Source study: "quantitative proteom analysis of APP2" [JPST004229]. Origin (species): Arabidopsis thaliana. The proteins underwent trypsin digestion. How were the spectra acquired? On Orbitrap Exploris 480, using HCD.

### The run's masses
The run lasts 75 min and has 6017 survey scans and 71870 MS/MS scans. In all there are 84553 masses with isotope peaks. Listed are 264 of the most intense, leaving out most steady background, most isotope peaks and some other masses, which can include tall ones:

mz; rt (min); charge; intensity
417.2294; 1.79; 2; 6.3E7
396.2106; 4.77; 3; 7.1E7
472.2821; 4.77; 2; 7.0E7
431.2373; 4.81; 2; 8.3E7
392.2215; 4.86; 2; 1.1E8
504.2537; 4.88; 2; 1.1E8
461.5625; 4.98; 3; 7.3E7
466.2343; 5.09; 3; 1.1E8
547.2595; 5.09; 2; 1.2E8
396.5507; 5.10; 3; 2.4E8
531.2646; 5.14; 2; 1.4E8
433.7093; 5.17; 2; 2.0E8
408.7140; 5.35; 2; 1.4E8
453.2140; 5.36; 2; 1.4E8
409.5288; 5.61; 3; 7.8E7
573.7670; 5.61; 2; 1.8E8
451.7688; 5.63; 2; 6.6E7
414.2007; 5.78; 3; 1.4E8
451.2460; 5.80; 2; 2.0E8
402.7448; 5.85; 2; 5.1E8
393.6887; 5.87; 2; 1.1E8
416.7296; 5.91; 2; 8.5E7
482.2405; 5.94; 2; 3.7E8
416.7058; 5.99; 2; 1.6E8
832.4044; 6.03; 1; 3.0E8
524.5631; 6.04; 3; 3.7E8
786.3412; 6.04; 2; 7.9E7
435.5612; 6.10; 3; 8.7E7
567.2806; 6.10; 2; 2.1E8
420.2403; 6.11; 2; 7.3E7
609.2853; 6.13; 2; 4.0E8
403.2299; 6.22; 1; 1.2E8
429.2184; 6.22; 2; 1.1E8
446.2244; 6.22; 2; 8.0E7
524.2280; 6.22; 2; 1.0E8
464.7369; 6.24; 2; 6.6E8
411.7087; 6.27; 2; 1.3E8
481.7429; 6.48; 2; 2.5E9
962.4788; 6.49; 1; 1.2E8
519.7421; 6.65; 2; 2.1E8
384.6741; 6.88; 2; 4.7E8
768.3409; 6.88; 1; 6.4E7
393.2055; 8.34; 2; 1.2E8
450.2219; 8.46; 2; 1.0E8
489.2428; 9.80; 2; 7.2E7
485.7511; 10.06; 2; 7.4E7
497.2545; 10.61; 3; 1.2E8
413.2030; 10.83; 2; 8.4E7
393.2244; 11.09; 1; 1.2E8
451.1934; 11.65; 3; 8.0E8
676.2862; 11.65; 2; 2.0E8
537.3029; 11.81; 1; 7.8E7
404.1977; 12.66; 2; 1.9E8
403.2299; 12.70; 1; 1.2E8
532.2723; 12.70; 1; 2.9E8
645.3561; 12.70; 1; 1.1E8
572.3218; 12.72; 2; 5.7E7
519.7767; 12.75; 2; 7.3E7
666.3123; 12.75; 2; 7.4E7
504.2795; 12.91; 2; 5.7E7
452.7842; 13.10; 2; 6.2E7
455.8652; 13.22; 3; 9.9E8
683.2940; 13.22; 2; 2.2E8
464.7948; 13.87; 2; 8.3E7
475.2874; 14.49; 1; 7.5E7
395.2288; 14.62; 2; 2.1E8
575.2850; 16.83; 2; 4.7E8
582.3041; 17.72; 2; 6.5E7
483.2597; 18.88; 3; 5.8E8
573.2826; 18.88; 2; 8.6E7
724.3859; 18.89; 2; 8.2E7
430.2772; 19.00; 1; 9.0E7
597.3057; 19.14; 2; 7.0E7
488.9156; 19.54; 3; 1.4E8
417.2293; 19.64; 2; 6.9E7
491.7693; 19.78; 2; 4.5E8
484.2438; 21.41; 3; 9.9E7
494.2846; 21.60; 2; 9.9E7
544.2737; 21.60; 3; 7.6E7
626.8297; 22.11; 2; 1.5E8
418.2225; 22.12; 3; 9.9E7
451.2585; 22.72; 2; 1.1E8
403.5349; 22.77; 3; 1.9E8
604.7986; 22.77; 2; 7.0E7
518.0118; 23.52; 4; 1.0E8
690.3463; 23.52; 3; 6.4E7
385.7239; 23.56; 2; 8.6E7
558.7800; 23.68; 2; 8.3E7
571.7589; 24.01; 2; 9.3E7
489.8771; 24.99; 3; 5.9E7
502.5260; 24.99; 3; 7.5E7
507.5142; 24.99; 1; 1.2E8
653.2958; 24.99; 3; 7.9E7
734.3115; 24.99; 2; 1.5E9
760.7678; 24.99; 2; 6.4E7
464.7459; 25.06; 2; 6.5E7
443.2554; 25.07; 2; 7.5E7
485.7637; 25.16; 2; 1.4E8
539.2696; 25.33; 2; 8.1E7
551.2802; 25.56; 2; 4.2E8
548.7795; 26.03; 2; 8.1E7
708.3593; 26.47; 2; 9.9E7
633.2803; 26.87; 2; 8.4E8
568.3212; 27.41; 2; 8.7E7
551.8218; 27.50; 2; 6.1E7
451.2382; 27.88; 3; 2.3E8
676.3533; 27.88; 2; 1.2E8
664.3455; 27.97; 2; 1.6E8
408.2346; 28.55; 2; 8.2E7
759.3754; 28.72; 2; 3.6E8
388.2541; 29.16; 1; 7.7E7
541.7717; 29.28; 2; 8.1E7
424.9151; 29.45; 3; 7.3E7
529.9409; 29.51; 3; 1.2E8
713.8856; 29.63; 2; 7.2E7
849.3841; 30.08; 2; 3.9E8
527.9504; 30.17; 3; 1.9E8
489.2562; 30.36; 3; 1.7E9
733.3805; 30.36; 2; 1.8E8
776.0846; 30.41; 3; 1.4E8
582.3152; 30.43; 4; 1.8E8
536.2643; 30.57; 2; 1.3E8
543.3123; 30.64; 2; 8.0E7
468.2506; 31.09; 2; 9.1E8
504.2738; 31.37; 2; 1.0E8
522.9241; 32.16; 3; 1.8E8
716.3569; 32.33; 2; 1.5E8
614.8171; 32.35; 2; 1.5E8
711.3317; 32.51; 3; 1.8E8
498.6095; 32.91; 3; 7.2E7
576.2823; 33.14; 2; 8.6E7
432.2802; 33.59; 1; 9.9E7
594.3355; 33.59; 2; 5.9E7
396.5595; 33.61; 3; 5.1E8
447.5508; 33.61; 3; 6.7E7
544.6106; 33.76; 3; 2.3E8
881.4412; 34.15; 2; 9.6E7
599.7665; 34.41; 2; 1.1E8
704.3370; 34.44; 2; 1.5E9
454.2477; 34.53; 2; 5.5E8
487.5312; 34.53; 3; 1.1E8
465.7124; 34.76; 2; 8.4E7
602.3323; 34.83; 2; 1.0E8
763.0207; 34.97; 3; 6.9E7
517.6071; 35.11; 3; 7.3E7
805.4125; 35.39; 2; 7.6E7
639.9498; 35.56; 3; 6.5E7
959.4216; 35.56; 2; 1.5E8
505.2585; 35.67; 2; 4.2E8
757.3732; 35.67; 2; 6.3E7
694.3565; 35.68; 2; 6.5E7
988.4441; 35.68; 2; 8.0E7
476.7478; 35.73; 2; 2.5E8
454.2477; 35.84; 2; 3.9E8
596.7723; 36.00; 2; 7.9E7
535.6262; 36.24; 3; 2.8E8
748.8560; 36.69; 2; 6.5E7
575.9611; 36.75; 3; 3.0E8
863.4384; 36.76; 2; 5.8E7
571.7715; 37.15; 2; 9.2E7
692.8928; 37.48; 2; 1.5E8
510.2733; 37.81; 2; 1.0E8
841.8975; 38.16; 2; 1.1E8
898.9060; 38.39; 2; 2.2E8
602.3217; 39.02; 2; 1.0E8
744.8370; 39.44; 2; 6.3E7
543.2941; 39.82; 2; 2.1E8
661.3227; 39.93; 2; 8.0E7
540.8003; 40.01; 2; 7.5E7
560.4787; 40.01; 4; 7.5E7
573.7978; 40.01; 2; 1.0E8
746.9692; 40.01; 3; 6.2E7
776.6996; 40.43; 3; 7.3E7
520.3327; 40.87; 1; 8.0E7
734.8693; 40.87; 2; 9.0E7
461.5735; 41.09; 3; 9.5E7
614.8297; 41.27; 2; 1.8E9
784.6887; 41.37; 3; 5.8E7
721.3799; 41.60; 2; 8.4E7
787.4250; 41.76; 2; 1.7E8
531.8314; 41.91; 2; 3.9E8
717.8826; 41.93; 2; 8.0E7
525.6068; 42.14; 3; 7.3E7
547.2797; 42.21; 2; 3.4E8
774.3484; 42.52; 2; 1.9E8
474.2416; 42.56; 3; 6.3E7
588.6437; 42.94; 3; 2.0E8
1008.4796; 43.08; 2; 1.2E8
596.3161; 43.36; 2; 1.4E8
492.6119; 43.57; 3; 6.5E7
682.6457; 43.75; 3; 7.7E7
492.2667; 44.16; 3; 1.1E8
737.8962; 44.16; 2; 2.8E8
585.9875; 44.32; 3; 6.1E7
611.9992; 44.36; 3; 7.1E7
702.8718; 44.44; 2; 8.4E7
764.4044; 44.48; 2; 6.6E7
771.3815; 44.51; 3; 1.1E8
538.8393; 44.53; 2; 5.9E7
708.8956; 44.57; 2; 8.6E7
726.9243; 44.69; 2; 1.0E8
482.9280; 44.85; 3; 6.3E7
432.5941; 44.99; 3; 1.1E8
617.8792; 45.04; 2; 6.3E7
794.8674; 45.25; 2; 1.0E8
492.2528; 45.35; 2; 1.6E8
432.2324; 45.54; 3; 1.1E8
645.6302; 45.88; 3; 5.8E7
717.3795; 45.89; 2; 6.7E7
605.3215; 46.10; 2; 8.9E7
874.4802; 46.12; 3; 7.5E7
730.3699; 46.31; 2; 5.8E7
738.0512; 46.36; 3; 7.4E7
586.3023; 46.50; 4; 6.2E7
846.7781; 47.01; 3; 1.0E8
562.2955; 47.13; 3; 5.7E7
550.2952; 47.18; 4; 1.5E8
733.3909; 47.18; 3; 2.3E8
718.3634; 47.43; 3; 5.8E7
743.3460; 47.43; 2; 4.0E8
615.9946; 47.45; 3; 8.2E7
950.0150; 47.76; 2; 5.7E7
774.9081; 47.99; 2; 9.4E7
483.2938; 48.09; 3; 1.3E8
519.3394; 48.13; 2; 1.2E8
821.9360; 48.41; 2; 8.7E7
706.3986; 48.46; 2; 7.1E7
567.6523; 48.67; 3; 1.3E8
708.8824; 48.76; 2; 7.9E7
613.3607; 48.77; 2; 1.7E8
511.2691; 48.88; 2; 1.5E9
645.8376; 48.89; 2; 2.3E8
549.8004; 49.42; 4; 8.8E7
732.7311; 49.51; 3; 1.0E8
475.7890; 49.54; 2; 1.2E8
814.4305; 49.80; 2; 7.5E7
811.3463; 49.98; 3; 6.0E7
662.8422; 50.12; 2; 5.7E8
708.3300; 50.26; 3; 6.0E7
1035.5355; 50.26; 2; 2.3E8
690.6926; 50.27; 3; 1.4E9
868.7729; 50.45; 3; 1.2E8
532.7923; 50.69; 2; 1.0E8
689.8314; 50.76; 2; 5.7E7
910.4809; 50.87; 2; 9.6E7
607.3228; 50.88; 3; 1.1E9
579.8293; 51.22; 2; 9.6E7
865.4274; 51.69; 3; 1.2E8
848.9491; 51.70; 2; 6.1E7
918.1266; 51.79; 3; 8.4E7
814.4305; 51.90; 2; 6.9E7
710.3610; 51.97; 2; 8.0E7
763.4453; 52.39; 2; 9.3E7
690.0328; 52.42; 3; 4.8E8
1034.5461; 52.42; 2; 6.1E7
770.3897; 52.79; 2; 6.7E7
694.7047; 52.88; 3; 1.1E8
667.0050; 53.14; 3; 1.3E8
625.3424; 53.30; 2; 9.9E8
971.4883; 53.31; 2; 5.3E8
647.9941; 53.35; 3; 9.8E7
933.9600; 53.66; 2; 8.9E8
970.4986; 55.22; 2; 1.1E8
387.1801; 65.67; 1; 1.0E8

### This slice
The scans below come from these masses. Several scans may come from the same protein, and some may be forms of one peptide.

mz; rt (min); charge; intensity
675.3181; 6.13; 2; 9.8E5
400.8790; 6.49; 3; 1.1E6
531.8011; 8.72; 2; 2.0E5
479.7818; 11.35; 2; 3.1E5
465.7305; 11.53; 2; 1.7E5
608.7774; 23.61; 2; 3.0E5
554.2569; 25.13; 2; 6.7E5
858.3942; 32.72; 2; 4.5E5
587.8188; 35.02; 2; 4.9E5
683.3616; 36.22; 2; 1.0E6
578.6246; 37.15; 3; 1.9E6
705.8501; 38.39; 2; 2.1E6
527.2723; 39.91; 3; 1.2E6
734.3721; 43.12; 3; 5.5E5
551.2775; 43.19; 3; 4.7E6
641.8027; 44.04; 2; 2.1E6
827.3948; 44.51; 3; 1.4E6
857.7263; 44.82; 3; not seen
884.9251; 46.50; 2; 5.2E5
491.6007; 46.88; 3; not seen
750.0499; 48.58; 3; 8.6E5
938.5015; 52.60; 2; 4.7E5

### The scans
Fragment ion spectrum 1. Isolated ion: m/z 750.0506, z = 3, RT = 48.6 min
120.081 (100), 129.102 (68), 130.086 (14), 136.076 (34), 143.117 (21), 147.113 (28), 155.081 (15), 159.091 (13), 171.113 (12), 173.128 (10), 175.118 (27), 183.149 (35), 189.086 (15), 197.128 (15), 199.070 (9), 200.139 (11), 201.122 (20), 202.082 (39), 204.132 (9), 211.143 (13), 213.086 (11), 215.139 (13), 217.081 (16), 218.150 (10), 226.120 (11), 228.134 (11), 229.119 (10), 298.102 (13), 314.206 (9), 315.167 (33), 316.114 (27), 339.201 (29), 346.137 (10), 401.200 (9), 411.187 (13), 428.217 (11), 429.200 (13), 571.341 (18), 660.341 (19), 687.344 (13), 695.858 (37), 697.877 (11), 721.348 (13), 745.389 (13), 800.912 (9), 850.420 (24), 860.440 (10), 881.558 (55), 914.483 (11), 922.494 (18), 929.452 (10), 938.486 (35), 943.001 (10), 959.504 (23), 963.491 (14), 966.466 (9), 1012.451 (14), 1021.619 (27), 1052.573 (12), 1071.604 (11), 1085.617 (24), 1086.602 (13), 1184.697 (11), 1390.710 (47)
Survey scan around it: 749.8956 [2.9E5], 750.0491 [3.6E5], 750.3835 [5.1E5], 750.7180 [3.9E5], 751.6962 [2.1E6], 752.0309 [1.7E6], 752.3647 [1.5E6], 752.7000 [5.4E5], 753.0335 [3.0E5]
Identified fragments: 175.118 -> y1 +R; 660.341 -> y6; 850.420 -> y7 +W[Trp->Kynurenin]; 963.491 -> y8 +L; 1390.710 -> y12; 695.858 -> y12 2+; 745.389 -> y13 2+ +V; 914.483 -> y16 2+ +PIQ; 943.001 -> y17 2+ +G; 217.081 -> b2 +DT; 687.344 -> y12-NH3 2+; 800.912 -> y14-NH3 2+; 199.070 -> b2-H2O; 346.137 -> b3-H2O; 189.086 -> a2; 339.201 -> internal-PIQ; 120.081 -> Imm-F; 159.091 -> Imm-W
Suggested sequence: DTFGPIQVPSDKLW[Trp->Kynurenin]GAQTQR (40%); else something else (60%)

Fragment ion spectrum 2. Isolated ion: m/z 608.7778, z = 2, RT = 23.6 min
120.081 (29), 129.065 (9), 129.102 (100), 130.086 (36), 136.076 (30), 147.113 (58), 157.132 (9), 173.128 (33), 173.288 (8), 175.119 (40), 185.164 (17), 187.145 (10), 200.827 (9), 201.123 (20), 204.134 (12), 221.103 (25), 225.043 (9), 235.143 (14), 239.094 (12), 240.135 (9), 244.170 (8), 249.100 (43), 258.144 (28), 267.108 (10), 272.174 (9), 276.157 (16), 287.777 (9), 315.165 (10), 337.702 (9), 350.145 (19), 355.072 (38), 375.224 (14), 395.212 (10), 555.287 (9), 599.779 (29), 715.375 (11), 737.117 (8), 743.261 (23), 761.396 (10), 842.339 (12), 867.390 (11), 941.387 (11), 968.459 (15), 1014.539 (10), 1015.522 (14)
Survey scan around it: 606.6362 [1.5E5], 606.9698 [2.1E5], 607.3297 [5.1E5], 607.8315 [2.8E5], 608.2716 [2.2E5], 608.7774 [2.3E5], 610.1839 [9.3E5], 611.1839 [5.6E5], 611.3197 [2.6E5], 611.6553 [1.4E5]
Identified fragments: 147.113 -> y1 +K; 276.157 -> y2 +E; 375.224 -> y3 +V; 968.459 -> y8; 249.100 -> b2 +[Gln->pyro-Glu]-QH; 350.145 -> b3 +T; 743.261 -> b6 +YDD; 842.339 -> b7 +V; 941.387 -> b8 +V; 129.102 -> y1-H2O; 130.086 -> y1-NH3; 258.144 -> y2-H2O; 221.103 -> a2; 599.779 -> p-H2O 2+; 136.076 -> Imm-Y
Suggested sequence: [Gln->pyro-Glu]-QHTYDDVVEK (99%)

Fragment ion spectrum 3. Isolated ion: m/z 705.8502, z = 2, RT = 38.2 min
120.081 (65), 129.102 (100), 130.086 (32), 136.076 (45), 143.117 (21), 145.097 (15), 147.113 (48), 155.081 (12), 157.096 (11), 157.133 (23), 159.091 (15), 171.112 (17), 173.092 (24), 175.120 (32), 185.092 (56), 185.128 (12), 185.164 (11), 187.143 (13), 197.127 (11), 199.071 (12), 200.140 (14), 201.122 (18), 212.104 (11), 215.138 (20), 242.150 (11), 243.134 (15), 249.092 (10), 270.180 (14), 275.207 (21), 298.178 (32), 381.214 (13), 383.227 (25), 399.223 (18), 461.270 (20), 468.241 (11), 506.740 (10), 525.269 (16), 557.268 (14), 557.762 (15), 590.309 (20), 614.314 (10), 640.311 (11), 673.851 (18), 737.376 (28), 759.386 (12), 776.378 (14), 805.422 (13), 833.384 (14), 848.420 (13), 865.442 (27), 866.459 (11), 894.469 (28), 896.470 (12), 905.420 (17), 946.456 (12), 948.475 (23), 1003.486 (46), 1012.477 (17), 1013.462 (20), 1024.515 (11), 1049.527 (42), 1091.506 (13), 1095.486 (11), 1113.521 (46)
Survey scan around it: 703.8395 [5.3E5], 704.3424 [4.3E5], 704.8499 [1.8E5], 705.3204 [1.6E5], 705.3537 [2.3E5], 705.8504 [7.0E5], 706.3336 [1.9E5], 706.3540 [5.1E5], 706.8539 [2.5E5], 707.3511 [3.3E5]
Identified fragments: 147.113 -> y1 +K; 275.207 -> y2 +K; 461.270 -> y4 +GE; 590.309 -> y5 +E; 737.376 -> y6 +F; 865.442 -> y7 +Q; 1012.477 -> y8 +M[Oxidation]; 506.740 -> y8 2+; 1113.521 -> y9 +T; 557.268 -> y9 2+; 185.092 -> b2 +[Acetyl]-AA; 298.178 -> b3 +L; 399.223 -> b4 +T; 129.102 -> y1-H2O; 130.086 -> y1-NH3; 848.420 -> y7-NH3; 948.475 -> y8-CH4SO; 1049.527 -> y9-CH4SO; 525.269 -> y9-CH4SO 2+; 640.311 -> y11-H2O 2+; 381.214 -> b4-H2O; 157.096 -> a2; 270.180 -> a3; 673.851 -> p-CH4SO 2+; 120.081 -> Imm-F
Suggested sequence: [Acetyl]-AALTM[Oxidation]QFEGEKK (99%)

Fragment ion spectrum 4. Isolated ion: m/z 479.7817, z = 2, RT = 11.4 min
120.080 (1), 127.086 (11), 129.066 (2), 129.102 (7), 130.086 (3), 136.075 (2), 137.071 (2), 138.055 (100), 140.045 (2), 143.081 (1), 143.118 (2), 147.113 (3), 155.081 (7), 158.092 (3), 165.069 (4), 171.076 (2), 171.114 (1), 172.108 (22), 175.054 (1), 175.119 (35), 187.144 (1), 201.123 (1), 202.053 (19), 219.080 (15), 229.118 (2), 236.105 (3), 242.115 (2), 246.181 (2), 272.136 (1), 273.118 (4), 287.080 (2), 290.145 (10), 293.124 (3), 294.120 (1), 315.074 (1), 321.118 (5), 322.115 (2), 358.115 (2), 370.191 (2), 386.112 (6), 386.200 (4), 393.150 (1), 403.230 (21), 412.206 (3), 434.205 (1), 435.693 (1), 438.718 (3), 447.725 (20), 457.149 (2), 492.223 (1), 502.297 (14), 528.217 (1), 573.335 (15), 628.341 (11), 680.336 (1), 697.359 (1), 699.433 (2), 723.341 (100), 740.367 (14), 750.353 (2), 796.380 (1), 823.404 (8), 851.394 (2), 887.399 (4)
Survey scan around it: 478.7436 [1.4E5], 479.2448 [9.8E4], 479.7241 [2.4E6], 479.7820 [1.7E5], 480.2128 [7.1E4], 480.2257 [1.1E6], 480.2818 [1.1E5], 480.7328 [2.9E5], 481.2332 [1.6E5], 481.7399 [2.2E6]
Identified fragments: nothing assigned
Suggested sequence: no confident match

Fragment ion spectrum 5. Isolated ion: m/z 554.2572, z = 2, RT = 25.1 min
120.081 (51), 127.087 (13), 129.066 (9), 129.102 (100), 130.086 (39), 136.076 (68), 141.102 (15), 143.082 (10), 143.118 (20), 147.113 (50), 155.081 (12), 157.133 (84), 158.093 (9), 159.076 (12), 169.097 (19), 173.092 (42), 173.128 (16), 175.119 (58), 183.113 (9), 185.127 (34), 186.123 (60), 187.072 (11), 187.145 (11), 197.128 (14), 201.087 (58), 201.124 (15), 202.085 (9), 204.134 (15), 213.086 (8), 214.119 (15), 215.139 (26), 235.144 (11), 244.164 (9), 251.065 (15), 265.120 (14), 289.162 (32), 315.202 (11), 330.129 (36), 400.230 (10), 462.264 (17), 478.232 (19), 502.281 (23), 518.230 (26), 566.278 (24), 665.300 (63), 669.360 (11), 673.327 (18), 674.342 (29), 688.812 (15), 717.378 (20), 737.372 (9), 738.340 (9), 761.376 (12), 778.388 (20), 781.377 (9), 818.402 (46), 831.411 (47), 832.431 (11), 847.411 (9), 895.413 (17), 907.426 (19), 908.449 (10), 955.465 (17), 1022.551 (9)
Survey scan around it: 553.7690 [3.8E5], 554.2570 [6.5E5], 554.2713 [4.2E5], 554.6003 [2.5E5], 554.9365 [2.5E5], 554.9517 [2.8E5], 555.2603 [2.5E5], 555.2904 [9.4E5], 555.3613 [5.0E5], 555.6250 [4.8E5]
Identified fragments: 175.119 -> y1 +R; 289.162 -> y2 +N; 518.230 -> y5 +GGD; 665.300 -> y6 +F; 778.388 -> y7 +I; 907.426 -> y8 +E; 201.087 -> b2 +AE; 330.129 -> b3 +E; 158.093 -> y1-NH3; 173.092 -> a2; 120.081 -> Imm-F
Suggested sequence: AEEIFGGDNR (99%)
Probable co-eluting peptide: AIVYEEHGSPDSVTR, charge 3, m/z 553.94; its peaks: 185.127 -> b2; 462.264 -> y4; 674.342 -> y6; 761.376 -> y7; 818.402 -> y8; 955.465 -> y9

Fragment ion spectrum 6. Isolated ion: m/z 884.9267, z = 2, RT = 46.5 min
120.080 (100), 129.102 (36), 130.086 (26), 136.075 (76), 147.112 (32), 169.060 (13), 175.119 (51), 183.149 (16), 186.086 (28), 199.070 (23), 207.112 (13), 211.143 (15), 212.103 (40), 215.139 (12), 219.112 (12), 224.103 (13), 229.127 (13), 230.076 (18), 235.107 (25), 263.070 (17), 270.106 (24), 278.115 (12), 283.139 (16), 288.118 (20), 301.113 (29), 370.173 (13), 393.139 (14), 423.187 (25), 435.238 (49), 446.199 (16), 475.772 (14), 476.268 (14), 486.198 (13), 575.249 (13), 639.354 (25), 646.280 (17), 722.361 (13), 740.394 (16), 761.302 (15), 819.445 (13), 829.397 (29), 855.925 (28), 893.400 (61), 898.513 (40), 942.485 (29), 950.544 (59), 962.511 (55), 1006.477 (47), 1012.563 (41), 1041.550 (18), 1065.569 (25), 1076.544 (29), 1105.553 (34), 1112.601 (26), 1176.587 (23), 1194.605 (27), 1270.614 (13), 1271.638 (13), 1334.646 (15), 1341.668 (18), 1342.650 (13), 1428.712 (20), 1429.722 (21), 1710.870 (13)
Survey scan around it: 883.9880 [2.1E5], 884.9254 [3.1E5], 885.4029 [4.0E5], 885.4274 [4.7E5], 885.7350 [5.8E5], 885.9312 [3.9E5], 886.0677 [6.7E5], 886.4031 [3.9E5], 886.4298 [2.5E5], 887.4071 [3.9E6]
Identified fragments: 147.112 -> y1 +K; 423.187 -> y3 +M[Oxidation]E; 893.400 -> y8; 1006.477 -> y9 +L; 1105.553 -> y10 +V; 1176.587 -> y11 +A; 1334.646 -> y13 +SA; 288.118 -> b3 +ESA; 129.102 -> y1-H2O; 130.086 -> y1-NH3; 829.397 -> y8-CH4SO; 942.485 -> y9-CH4SO; 1041.550 -> y10-CH4SO; 199.070 -> b2-H2O; 270.106 -> b3-H2O; 575.249 -> b6-H2O; 646.280 -> b7-H2O; 120.080 -> Imm-F
Suggested sequence: ESAFSAAVLGDNALM[Oxidation]EK (99%)
Probable co-eluting peptide: ANDFDM[Oxidation]YAPNASFEDPLTHAQGVK, charge 3, m/z 885.40; its peaks: 186.086 -> b2; 301.113 -> b3; 639.354 -> y6; 950.544 -> y9; 1065.569 -> y10; 1194.605 -> y11; 1341.668 -> y12; 1428.712 -> y13

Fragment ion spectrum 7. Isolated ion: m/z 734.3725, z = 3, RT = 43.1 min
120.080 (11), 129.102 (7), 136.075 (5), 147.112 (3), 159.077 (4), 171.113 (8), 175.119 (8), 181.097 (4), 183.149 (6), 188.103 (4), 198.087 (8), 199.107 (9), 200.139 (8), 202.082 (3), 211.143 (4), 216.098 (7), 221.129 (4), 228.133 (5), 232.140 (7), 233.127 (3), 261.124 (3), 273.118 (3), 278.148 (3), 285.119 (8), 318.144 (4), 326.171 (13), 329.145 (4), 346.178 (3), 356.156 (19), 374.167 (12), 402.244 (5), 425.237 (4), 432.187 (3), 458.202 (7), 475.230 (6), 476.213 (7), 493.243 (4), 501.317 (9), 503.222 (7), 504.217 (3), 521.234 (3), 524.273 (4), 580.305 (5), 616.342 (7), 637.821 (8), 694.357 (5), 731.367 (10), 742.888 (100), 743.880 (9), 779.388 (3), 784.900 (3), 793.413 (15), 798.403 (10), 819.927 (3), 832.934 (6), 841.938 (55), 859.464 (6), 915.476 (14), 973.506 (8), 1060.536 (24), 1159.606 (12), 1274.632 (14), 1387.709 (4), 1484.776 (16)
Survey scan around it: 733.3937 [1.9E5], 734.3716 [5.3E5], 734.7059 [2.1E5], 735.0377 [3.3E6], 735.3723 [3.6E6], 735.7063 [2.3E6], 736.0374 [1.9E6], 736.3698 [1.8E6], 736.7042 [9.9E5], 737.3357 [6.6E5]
Identified fragments: 175.119 -> y1 +R; 743.880 -> y13 2+; 779.388 -> y14 2+ +A; 228.133 -> b2 +NL; 819.927 -> y15-H2O 2+; 798.403 -> b8-H2O; 200.139 -> a2; 136.075 -> Imm-Y
Suggested sequence: NLGPYVATM[Oxidation]AEIEGLDAHKR (60%); else something else (40%)
Probable co-eluting peptide: ASNTFPTPLDVSNKDDVAVGR, charge 3, m/z 735.04; its peaks: 159.077 -> b2; 232.140 -> y2; 273.118 -> b3; 374.167 -> b4; 402.244 -> y4; 501.317 -> y5; 521.234 -> b5; 616.342 -> y6; 731.367 -> y7; 859.464 -> y8; 973.506 -> y9; 1060.536 -> y10; 1159.606 -> y11; 1274.632 -> y12; 1387.709 -> y13; 1484.776 -> y14

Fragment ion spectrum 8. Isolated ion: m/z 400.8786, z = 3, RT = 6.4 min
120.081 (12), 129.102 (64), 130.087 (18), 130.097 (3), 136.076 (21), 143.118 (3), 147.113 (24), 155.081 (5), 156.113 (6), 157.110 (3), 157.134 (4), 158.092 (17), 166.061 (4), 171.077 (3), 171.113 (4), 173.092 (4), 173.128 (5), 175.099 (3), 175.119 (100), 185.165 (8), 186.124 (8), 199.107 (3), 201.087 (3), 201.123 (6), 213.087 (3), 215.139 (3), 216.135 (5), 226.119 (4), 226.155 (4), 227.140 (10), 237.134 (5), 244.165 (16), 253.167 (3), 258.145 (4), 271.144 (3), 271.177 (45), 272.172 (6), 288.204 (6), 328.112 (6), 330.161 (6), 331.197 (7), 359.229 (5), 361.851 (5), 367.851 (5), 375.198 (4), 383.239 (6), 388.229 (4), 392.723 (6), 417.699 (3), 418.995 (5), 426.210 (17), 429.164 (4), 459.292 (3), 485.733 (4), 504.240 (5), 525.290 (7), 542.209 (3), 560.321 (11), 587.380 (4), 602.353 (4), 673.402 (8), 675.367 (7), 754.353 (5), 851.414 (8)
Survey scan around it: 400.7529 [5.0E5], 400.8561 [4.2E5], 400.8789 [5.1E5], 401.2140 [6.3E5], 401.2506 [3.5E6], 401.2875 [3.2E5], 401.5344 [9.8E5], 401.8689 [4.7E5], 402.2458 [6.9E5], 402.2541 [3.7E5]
Identified fragments: 175.119 -> y1 +R; 388.229 -> y3 +VN; 525.290 -> y4 +H; 754.353 -> y6 +ND; 851.414 -> y7 +P; 426.210 -> y7 2+; 157.110 -> y1-H2O; 158.092 -> y1-NH3; 417.699 -> y7-NH3 2+; 485.733 -> y8-H2O 2+; 330.161 -> b6-NH3 2+; 185.165 -> a2
Suggested sequence: IVHPNDHVNR (98%)

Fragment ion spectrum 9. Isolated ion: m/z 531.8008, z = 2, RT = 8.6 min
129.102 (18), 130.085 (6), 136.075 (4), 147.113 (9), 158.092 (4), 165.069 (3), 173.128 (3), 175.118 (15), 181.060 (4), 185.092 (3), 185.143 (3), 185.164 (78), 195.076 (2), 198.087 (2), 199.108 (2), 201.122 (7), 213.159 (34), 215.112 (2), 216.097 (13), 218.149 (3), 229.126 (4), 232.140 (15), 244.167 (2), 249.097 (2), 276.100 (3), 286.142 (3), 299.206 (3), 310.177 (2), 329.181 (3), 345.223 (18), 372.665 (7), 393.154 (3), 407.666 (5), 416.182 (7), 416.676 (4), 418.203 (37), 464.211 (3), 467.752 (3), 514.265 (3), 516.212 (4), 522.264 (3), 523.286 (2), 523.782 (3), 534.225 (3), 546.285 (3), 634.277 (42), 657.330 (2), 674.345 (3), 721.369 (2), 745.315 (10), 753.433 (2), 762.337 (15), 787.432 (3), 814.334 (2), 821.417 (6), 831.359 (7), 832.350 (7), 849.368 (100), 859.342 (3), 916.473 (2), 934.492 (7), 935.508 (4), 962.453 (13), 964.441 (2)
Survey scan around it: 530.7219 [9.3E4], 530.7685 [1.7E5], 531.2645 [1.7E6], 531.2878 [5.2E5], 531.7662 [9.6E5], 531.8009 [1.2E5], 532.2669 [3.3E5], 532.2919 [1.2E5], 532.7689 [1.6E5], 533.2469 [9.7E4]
Identified fragments: 147.113 -> y1 +K; 310.177 -> y2 +Y; 821.417 -> y6; 934.492 -> y7 +I; 467.752 -> y7 2+; 753.433 -> b6; 916.473 -> b7 +Y; 129.102 -> y1-H2O; 130.085 -> y1-NH3; 523.286 -> p-NH3 2+; 136.075 -> Imm-Y
Suggested sequence: KIERPEYK (90%)
Probable co-eluting peptide: VLSQTDGEGR, charge 2, m/z 531.26; its peaks: 175.118 -> y1; 213.159 -> b2; 232.140 -> y2; 418.203 -> y4; 634.277 -> y6; 762.337 -> y7; 849.368 -> y8; 962.453 -> y9

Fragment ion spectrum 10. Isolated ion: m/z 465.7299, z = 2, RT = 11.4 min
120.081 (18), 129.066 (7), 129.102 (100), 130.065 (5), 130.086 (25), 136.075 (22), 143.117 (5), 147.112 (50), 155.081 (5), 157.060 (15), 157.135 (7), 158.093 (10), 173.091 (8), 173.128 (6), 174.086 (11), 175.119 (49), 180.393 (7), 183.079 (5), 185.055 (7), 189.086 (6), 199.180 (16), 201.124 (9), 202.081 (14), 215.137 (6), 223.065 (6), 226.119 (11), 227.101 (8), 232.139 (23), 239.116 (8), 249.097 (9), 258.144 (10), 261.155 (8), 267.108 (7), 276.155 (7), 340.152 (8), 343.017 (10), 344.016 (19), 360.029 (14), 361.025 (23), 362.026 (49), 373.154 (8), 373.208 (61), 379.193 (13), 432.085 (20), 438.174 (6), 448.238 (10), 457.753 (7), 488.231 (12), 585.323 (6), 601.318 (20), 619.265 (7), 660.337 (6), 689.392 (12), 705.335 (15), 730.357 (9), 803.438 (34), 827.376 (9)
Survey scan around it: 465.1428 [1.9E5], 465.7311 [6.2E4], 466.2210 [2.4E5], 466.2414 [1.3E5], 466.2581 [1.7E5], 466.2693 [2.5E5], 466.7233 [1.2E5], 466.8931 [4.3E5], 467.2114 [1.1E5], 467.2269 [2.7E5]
Identified fragments: 147.112 -> y1 +K; 276.155 -> y2 +E; 373.208 -> y3 +P; 258.144 -> b2 +KE; 129.102 -> y1-H2O; 130.086 -> y1-NH3
Suggested sequence: KEGGGEPEK (50%); else something else (50%)

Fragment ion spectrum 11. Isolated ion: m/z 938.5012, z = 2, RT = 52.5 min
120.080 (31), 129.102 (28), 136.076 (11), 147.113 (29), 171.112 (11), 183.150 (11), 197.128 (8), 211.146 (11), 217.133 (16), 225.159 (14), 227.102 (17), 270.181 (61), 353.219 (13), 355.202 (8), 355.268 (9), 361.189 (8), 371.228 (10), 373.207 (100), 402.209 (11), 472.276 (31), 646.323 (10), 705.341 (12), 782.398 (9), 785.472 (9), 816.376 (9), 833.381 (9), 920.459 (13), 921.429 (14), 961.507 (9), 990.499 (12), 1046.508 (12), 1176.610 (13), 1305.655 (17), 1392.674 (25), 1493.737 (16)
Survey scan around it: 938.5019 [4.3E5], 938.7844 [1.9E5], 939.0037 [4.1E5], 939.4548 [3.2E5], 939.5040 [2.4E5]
Identified fragments: 147.113 -> y1 +K; 373.207 -> y3 +PE; 472.276 -> y4 +V; 785.472 -> y7 +TLV; 1176.610 -> y10 +EFD; 1392.674 -> y12 +SE; 1493.737 -> y13 +T; 171.112 -> b2 +LG; 270.181 -> b3 +V; 1305.655 -> b12; 129.102 -> y1-H2O; 197.128 -> internal-VP; 227.102 -> internal-PE; 371.228 -> internal-GVLT; 120.080 -> Imm-F
Suggested sequence: LGVLTSEEFDTLVVPEK (99%)

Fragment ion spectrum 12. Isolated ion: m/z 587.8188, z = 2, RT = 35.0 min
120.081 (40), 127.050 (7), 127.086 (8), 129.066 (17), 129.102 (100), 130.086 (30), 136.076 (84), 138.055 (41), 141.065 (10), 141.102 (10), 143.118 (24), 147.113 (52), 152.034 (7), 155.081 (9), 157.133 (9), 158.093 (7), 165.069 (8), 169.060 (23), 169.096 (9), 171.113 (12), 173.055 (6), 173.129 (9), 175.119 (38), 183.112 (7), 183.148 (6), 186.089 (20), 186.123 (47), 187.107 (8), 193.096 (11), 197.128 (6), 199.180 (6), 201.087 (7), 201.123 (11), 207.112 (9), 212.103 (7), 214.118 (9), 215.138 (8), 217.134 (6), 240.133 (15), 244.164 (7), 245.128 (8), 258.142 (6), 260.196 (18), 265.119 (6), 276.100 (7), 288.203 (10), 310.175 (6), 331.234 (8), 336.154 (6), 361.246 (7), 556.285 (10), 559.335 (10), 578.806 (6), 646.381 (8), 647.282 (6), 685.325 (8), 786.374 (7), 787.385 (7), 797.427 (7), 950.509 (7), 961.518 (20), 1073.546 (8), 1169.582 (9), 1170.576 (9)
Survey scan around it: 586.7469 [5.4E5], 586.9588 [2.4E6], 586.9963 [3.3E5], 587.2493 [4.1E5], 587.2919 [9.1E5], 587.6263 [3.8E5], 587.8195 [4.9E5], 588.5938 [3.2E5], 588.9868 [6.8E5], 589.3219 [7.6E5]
Identified fragments: 147.113 -> y1 +K; 260.196 -> y2 +L; 361.246 -> y3 +T; 646.381 -> y6 +ADV; 961.518 -> y9 +SEV; 214.118 -> b2 +NV; 129.102 -> y1-H2O; 130.086 -> y1-NH3; 186.123 -> a2; 578.806 -> p-H2O 2+
Suggested sequence: NVSEVADVTLK (99%)

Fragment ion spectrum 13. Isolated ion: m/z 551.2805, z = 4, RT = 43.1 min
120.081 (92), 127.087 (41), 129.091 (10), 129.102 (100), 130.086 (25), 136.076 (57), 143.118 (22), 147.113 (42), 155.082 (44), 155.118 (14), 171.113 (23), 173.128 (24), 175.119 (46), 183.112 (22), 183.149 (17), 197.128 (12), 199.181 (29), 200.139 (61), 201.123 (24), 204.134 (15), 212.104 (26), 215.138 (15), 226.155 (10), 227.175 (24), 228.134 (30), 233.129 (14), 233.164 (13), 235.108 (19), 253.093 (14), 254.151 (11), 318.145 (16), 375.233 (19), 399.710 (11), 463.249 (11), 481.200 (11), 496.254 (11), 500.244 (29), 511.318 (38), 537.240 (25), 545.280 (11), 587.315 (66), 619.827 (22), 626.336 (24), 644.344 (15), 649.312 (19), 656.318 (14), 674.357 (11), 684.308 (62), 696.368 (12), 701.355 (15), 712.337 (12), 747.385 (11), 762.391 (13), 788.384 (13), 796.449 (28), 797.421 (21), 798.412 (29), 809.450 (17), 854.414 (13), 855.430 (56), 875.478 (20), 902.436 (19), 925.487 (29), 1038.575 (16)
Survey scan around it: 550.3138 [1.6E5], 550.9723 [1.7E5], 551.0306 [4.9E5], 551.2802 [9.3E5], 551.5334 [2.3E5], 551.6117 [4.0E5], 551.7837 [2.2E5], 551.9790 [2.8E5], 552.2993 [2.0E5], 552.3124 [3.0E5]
Identified fragments: 175.119 -> y1 +R; 511.318 -> y4 +AHK; 171.113 -> y4 3+; 626.336 -> y5 +D; 796.449 -> y7 +GL; 925.487 -> y8 +E; 463.249 -> y8 2+; 1038.575 -> y9 +I; 619.827 -> y11 2+ +AE; 496.254 -> y13 3+ +TM[Oxidation]; 696.368 -> y19 3+; 228.134 -> b2 +NL; 545.280 -> b5 +GPY; 644.344 -> b6 +V; 798.412 -> b8-H2O; 200.139 -> a2; 318.145 -> internal-GPY; 136.076 -> Imm-Y
Suggested sequence: NLGPYVATM[Oxidation]AEIEGLDAHKR via the M+1 peak (99%)

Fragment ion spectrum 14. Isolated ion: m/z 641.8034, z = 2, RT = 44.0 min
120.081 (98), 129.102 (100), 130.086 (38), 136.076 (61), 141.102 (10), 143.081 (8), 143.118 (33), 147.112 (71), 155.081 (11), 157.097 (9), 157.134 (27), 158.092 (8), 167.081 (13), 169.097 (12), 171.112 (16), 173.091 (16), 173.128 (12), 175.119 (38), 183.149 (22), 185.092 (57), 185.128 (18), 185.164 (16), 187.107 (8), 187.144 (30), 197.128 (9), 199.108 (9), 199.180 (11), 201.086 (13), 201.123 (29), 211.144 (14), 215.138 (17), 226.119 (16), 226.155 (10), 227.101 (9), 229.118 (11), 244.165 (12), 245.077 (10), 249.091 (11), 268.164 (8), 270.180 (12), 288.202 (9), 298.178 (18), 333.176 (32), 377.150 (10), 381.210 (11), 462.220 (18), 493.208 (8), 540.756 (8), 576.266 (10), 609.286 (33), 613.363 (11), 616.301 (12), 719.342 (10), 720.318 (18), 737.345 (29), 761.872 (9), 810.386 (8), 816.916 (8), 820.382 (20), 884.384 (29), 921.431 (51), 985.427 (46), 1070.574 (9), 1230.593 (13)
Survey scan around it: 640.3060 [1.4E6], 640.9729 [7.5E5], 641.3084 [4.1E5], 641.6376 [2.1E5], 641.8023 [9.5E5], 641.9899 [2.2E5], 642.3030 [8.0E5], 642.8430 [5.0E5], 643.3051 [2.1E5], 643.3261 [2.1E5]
Compared with scan 3, the neutral mass is about 128.09 Da lighter. Recurring here: scan 3's b2, b3 and y1. Moved by the same mass: that scan's y4 to 333.176 (y3 here), y5 to 462.220 (y4 here), y6 to 609.286 (y5 here), y7 to 737.345 (y6 here), y8 to 884.384 (y7 here).
Identified fragments: 147.112 -> y1 +K; 333.176 -> y3 +GE; 462.220 -> y4 +E; 609.286 -> y5 +F; 737.345 -> y6 +Q; 884.384 -> y7 +M[Oxidation]; 985.427 -> y8 +T; 185.092 -> b2 +[Acetyl]-AA; 298.178 -> b3 +L; 129.102 -> y1-H2O; 130.086 -> y1-NH3; 719.342 -> y6-H2O; 720.318 -> y6-NH3; 820.382 -> y7-CH4SO; 921.431 -> y8-CH4SO; 540.756 -> y9-H2O 2+; 167.081 -> b2-H2O; 381.210 -> b4-H2O; 157.097 -> a2; 270.180 -> a3; 157.134 -> internal-AL-CO; 185.128 -> internal-AL; 187.144 -> internal-LT-CO; 197.128 -> internal-LT-H2O; 215.138 -> internal-LT; 249.091 -> internal-TM[Oxidation]; 377.150 -> internal-TM[Oxidation]Q; 120.081 -> Imm-F
Suggested sequence: [Acetyl]-AALTM[Oxidation]QFEGEK (99%)

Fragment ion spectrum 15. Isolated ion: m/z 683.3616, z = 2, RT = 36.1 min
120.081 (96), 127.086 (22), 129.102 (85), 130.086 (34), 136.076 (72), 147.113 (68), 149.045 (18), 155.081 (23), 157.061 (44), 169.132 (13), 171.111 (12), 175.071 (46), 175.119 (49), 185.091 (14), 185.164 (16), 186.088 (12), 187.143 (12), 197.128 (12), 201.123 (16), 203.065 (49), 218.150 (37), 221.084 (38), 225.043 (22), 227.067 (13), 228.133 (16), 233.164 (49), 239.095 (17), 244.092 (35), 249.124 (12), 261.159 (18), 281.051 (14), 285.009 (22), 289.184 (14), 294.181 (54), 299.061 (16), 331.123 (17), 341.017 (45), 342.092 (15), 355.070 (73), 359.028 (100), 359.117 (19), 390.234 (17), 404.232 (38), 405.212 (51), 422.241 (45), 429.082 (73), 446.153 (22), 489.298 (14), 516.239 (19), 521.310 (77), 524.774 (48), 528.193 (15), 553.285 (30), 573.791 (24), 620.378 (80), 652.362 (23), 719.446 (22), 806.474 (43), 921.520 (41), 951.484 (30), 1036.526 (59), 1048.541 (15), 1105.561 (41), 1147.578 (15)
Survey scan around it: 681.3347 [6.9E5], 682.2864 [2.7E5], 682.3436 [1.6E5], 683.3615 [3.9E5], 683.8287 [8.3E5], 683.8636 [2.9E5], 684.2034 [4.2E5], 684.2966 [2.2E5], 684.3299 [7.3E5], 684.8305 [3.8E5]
Identified fragments: 147.113 -> y1 +K; 218.150 -> y2 +A; 289.184 -> y3 +A; 390.234 -> y4 +T; 489.298 -> y5 +V; 652.362 -> y6 +Y; 951.484 -> y9 +GNQ; 1048.541 -> y10 +P; 524.774 -> y10 2+; 1105.561 -> y11 +G; 553.285 -> y11 2+; 261.159 -> b2 +IF; 129.102 -> y1-H2O; 130.086 -> y1-NH3; 201.123 -> y2-NH3; 233.164 -> a2; 120.081 -> Imm-F; 136.076 -> Imm-Y
Suggested sequence: IFGPGNQYVTAAK (99%)

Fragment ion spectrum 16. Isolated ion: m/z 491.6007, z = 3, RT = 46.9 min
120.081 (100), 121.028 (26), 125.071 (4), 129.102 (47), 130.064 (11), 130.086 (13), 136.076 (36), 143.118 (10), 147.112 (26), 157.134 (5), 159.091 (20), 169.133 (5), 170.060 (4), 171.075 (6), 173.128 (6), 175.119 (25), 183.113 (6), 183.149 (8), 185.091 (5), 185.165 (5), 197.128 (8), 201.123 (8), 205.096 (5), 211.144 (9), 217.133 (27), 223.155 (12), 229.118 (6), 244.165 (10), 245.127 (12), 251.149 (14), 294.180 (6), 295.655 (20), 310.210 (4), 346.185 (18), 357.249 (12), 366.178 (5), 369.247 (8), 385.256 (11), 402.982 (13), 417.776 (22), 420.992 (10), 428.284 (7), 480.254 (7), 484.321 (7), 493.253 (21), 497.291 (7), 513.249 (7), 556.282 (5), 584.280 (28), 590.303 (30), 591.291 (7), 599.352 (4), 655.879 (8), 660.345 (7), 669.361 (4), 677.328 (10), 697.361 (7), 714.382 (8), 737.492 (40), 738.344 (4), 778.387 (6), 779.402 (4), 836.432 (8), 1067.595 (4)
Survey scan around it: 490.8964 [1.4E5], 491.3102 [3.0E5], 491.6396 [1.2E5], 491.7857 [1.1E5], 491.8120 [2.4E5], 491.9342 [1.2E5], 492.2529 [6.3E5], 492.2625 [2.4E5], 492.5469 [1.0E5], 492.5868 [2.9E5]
Identified fragments: 175.119 -> y1 +R; 385.256 -> y3 +PI; 484.321 -> y4 +V; 599.352 -> y5 +D; 714.382 -> y6 +D; 251.149 -> b2 +HI; 497.291 -> b4 +VF; 660.345 -> b5 +Y; 697.361 -> y6-NH3; 480.254 -> y8-NH3 2+; 223.155 -> a2; 310.210 -> internal-VPI; 120.081 -> Imm-F; 136.076 -> Imm-Y
Suggested sequence: HIVFYVDDVPIR (99%)

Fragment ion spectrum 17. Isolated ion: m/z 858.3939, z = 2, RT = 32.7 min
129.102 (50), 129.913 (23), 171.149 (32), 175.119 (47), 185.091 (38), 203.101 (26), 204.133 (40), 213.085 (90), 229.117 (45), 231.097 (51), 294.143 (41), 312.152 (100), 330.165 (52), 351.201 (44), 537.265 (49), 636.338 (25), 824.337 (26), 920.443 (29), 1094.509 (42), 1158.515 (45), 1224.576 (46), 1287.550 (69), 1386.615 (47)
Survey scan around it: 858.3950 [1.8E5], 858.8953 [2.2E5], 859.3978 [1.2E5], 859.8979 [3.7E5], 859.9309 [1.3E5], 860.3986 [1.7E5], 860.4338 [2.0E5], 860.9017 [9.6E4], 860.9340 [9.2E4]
Identified fragments: 204.133 -> y2 +GK; 351.201 -> y3 +F; 537.265 -> y5 +GE; 636.338 -> y6 +V; 1158.515 -> y11; 1287.550 -> y12 +E; 1386.615 -> y13 +V; 231.097 -> b2 +ET; 330.165 -> b3 +V; 129.102 -> y1-H2O; 920.443 -> y9-CH4SO; 1094.509 -> y11-CH4SO; 213.085 -> b2-H2O; 312.152 -> b3-H2O; 203.101 -> a2; 229.117 -> internal-VE
Suggested sequence: ETVVESSSM[Oxidation]NVGEFGK (99%)

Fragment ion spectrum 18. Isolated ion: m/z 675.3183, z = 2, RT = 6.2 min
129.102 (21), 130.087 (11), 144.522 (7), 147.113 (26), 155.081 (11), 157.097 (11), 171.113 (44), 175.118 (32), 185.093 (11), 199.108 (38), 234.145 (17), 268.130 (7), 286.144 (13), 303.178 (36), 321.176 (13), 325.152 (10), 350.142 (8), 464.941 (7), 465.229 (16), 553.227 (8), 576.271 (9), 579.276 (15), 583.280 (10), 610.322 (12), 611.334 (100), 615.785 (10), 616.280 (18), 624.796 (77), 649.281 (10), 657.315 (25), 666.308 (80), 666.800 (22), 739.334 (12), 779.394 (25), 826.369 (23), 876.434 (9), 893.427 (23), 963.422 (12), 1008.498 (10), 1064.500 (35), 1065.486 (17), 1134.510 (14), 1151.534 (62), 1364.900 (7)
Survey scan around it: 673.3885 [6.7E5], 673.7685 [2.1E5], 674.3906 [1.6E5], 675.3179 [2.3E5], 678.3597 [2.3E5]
Identified fragments: 147.113 -> y1 +K; 234.145 -> y2 +S; 321.176 -> y3 +S; 465.229 -> y5 +GS; 579.276 -> y6 +N; 666.308 -> y7 +S; 779.394 -> y8 +L; 893.427 -> y9 +N; 1064.500 -> y11 +GN; 1151.534 -> y12 +S; 576.271 -> y12 2+; 624.796 -> y13 2+ +P; 199.108 -> b2 +TP; 286.144 -> b3 +S; 129.102 -> y1-H2O; 130.087 -> y1-NH3; 649.281 -> y7-NH3; 1134.510 -> y12-NH3; 615.785 -> y13-H2O 2+; 616.280 -> y13-NH3 2+; 268.130 -> b3-H2O; 325.152 -> b4-H2O; 171.113 -> a2; 666.800 -> p-NH3 2+; 157.097 -> internal-PS-CO; 185.093 -> internal-PS
Suggested sequence: TPSGNNLSNGSSSK (99%)

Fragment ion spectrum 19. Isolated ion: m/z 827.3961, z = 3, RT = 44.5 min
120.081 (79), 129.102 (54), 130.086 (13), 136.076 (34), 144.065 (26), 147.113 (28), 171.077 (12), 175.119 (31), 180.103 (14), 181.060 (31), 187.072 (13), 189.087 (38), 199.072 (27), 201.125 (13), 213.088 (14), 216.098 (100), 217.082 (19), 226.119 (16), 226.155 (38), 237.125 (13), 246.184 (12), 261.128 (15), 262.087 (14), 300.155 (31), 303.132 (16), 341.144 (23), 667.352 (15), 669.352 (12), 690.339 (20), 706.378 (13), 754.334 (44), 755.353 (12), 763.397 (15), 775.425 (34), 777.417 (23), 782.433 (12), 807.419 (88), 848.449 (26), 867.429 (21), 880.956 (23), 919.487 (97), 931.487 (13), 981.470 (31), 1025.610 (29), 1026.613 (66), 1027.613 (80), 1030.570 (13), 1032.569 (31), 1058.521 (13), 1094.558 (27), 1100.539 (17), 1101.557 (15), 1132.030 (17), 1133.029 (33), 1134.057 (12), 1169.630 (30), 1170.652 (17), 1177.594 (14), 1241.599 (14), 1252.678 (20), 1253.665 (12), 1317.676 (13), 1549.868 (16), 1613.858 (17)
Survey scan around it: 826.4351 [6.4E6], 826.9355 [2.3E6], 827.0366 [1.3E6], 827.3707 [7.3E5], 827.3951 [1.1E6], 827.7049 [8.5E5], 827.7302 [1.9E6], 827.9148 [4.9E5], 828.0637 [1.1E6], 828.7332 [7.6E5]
Identified fragments: 175.119 -> y1 +R; 706.378 -> y6; 777.417 -> y7 +A; 848.449 -> y8 +A; 919.487 -> y9 +A; 1032.569 -> y10 +I; 1169.630 -> y11 +H; 1613.858 -> y15; 807.419 -> y15 2+; 880.956 -> y16 2+ +F; 931.487 -> y17 2+ +T; 1133.029 -> y21 2+; 216.098 -> b2 +SQ; 303.132 -> b3 +S; 775.425 -> y15-CH4SO 2+; 199.072 -> b2-NH3; 120.081 -> Imm-F
Suggested sequence: SQSSNDTFPTVM[Oxidation]HIAAATEITSR (99%)

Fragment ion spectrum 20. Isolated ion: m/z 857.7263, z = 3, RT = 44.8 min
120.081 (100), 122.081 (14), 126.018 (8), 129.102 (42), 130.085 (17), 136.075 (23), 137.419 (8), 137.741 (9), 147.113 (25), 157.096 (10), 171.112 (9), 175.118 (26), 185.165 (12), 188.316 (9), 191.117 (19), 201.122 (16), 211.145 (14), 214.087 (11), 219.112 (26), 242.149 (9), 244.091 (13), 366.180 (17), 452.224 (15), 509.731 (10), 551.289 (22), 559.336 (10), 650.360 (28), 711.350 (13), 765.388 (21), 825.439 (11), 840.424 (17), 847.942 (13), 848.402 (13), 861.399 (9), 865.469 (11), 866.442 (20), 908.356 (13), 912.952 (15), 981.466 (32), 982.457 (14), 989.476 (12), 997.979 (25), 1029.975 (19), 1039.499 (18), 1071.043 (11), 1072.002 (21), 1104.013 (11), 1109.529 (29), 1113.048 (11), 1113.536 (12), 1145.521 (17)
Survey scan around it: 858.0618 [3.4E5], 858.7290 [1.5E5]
Identified fragments: 175.118 -> y1 +R; 452.224 -> y3 +YN; 551.289 -> y4 +V; 650.360 -> y5 +V; 765.388 -> y6 +D; 866.442 -> y7 +T; 981.466 -> y8 +D; 1109.529 -> y9 +Q; 912.952 -> y15 2+; 1029.975 -> y17 2+ +SM[Oxidation]; 219.112 -> b2 +FA; 366.180 -> b3 +F; 997.979 -> y17-CH4SO 2+; 191.117 -> a2; 242.149 -> internal-LQ; 244.091 -> internal-QD; 120.081 -> Imm-F; 136.075 -> Imm-Y
Suggested sequence: FAFM[Oxidation]SM[Oxidation]GRPEYLQDTDVVYNR (99%)

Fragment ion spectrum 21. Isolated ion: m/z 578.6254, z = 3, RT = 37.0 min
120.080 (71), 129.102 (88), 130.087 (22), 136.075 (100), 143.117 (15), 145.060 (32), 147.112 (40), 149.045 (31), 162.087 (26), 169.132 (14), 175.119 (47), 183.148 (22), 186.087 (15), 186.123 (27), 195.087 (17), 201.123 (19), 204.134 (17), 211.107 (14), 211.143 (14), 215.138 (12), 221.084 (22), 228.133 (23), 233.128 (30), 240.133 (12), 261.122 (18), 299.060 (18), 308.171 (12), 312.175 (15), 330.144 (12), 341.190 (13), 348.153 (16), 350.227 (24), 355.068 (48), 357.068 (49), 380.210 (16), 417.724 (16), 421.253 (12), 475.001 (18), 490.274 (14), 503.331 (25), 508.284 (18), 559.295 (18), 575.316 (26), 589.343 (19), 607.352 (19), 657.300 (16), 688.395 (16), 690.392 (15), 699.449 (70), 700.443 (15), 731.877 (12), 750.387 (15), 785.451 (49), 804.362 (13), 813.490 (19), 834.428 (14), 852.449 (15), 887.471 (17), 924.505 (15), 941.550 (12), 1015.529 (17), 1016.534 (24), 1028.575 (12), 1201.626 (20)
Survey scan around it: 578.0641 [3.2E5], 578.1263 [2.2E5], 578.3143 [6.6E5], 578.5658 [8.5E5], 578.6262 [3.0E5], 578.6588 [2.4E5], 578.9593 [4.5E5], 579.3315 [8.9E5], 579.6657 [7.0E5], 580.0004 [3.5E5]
Identified fragments: 147.112 -> y1 +K; 204.134 -> y2 +G; 341.190 -> y3 +H; 559.295 -> y5 +FA; 887.471 -> y8 +TNI; 1015.529 -> y9 +Q; 1201.626 -> y11 +SV; 145.060 -> b2 +SG; 129.102 -> y1-H2O; 130.087 -> y1-NH3; 186.123 -> y2-H2O; 330.144 -> internal-PYS-H2O; 348.153 -> internal-PYS; 120.080 -> Imm-F; 136.075 -> Imm-Y
Suggested sequence: SGQPYSVQTNIFAHGK (99%)

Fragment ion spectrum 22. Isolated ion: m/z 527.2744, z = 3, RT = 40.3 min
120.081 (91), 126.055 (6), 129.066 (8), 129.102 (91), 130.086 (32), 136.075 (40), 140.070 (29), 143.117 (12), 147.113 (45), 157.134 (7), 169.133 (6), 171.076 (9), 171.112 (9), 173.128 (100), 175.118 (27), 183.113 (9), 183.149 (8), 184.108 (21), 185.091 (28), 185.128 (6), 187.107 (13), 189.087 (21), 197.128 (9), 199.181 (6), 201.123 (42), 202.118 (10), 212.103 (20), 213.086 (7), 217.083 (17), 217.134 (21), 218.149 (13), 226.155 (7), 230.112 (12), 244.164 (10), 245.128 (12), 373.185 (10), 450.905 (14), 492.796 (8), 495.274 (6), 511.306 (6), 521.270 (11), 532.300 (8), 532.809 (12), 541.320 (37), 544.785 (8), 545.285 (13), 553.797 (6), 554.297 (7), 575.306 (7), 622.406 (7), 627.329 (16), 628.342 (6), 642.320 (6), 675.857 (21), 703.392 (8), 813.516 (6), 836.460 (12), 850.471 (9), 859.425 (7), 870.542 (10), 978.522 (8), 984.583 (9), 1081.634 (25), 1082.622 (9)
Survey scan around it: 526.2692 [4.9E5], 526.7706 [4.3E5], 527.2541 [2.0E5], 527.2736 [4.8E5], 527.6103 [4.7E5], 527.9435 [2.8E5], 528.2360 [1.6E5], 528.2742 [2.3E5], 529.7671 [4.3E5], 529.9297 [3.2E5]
Identified fragments: 147.113 -> y1 +K; 218.149 -> y2 +A; 575.306 -> y5 +EEV; 703.392 -> y6 +K; 850.471 -> y7 +F; 978.522 -> y8 +Q; 553.797 -> y9 2+ +Q; 627.329 -> y10 2+ +F; 675.857 -> y11 2+ +P; 450.905 -> y11 3+; 230.112 -> b2 +QT; 129.102 -> y1-H2O; 130.086 -> y1-NH3; 201.123 -> y2-NH3; 544.785 -> y9-H2O 2+; 545.285 -> y9-NH3 2+; 212.103 -> b2-H2O; 213.086 -> b2-NH3; 859.425 -> b7-H2O; 202.118 -> a2; 521.270 -> p-H2O 3+; 373.185 -> internal-PFQ; 120.081 -> Imm-F; 554.297 -> y9 2+ iso1
Suggested sequence: QTPFQQFKEEVAK (99%)

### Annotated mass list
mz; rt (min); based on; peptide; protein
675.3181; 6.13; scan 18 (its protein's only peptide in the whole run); TPSGNNLSNGSSSK; ATJ15 (rests on one peptide)
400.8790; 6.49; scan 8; IVHPNDHVNR; FUM2
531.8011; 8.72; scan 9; KIERPEYK; GLX1
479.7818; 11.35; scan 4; unknown; -
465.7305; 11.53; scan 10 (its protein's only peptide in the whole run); KEGGGEPEK (only a guess); Serine/arginine repetitive matrix protein (Q9LIM3), if the peptide is right (rests on one peptide)
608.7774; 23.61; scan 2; [Gln->pyro-Glu]-QHTYDDVVEK; UBP12
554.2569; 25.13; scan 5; AEEIFGGDNR; At4g15545
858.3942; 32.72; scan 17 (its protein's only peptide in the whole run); ETVVESSSM[Oxidation]NVGEFGK; NPU (rests on one peptide)
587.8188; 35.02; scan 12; NVSEVADVTLK; FUM2
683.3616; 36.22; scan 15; IFGPGNQYVTAAK; HISN8
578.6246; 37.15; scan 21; SGQPYSVQTNIFAHGK; XTH6
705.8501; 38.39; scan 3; [Acetyl]-AALTM[Oxidation]QFEGEKK; FUM2
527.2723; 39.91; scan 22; QTPFQQFKEEVAK; UBP12 (or a close relative)
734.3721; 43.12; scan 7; NLGPYVATM[Oxidation]AEIEGLDAHKR (uncertain); HISN8, if the peptide is right
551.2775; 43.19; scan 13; NLGPYVATM[Oxidation]AEIEGLDAHKR via the M+1 peak; HISN8
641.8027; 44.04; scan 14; [Acetyl]-AALTM[Oxidation]QFEGEK; FUM2
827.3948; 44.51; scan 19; SQSSNDTFPTVM[Oxidation]HIAAATEITSR; FUM2
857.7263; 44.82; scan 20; FAFM[Oxidation]SM[Oxidation]GRPEYLQDTDVVYNR; UBP12
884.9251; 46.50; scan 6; ESAFSAAVLGDNALM[Oxidation]EK; TWD40-2
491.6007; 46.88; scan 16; HIVFYVDDVPIR; XTH6
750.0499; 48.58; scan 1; DTFGPIQVPSDKLW[Trp->Kynurenin]GAQTQR (only a guess); FUM2 (or a close relative), if the peptide is right
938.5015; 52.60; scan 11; LGVLTSEEFDTLVVPEK; FUM2

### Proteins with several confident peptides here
- Scans 2, 20 and 22: 3 peptides of Ubiquitin C-terminal hydrolase 12 (UBP12, Q9FPT1). These scans cover residues 604-616, 824-833 and 1052-1072 of its 1116 residues. 1 of the peptides could also come from a close relative.
- Scans 3, 8, 11, 12, 14 and 19: 6 peptides of Fumarate hydratase 2 (FUM2, Q9FI53). These scans cover residues 2-24, 162-194 and 477-493 of its 499 residues. Scan 1 may belong here too.
- Scans 13 and 15: 2 peptides of Histidinol dehydrogenase, chloroplastic (HISN8, Q9C5U8). These scans cover residues 235-247 and 432-451 of its 466 residues. Scan 7 may belong here too.
- Scans 16 and 21: 2 peptides of Probable xyloglucan endotransglucosylase/hydrolase protein 6 (XTH6, Q8LF99). These scans cover residues 120-135 and 163-174 of its 292 residues.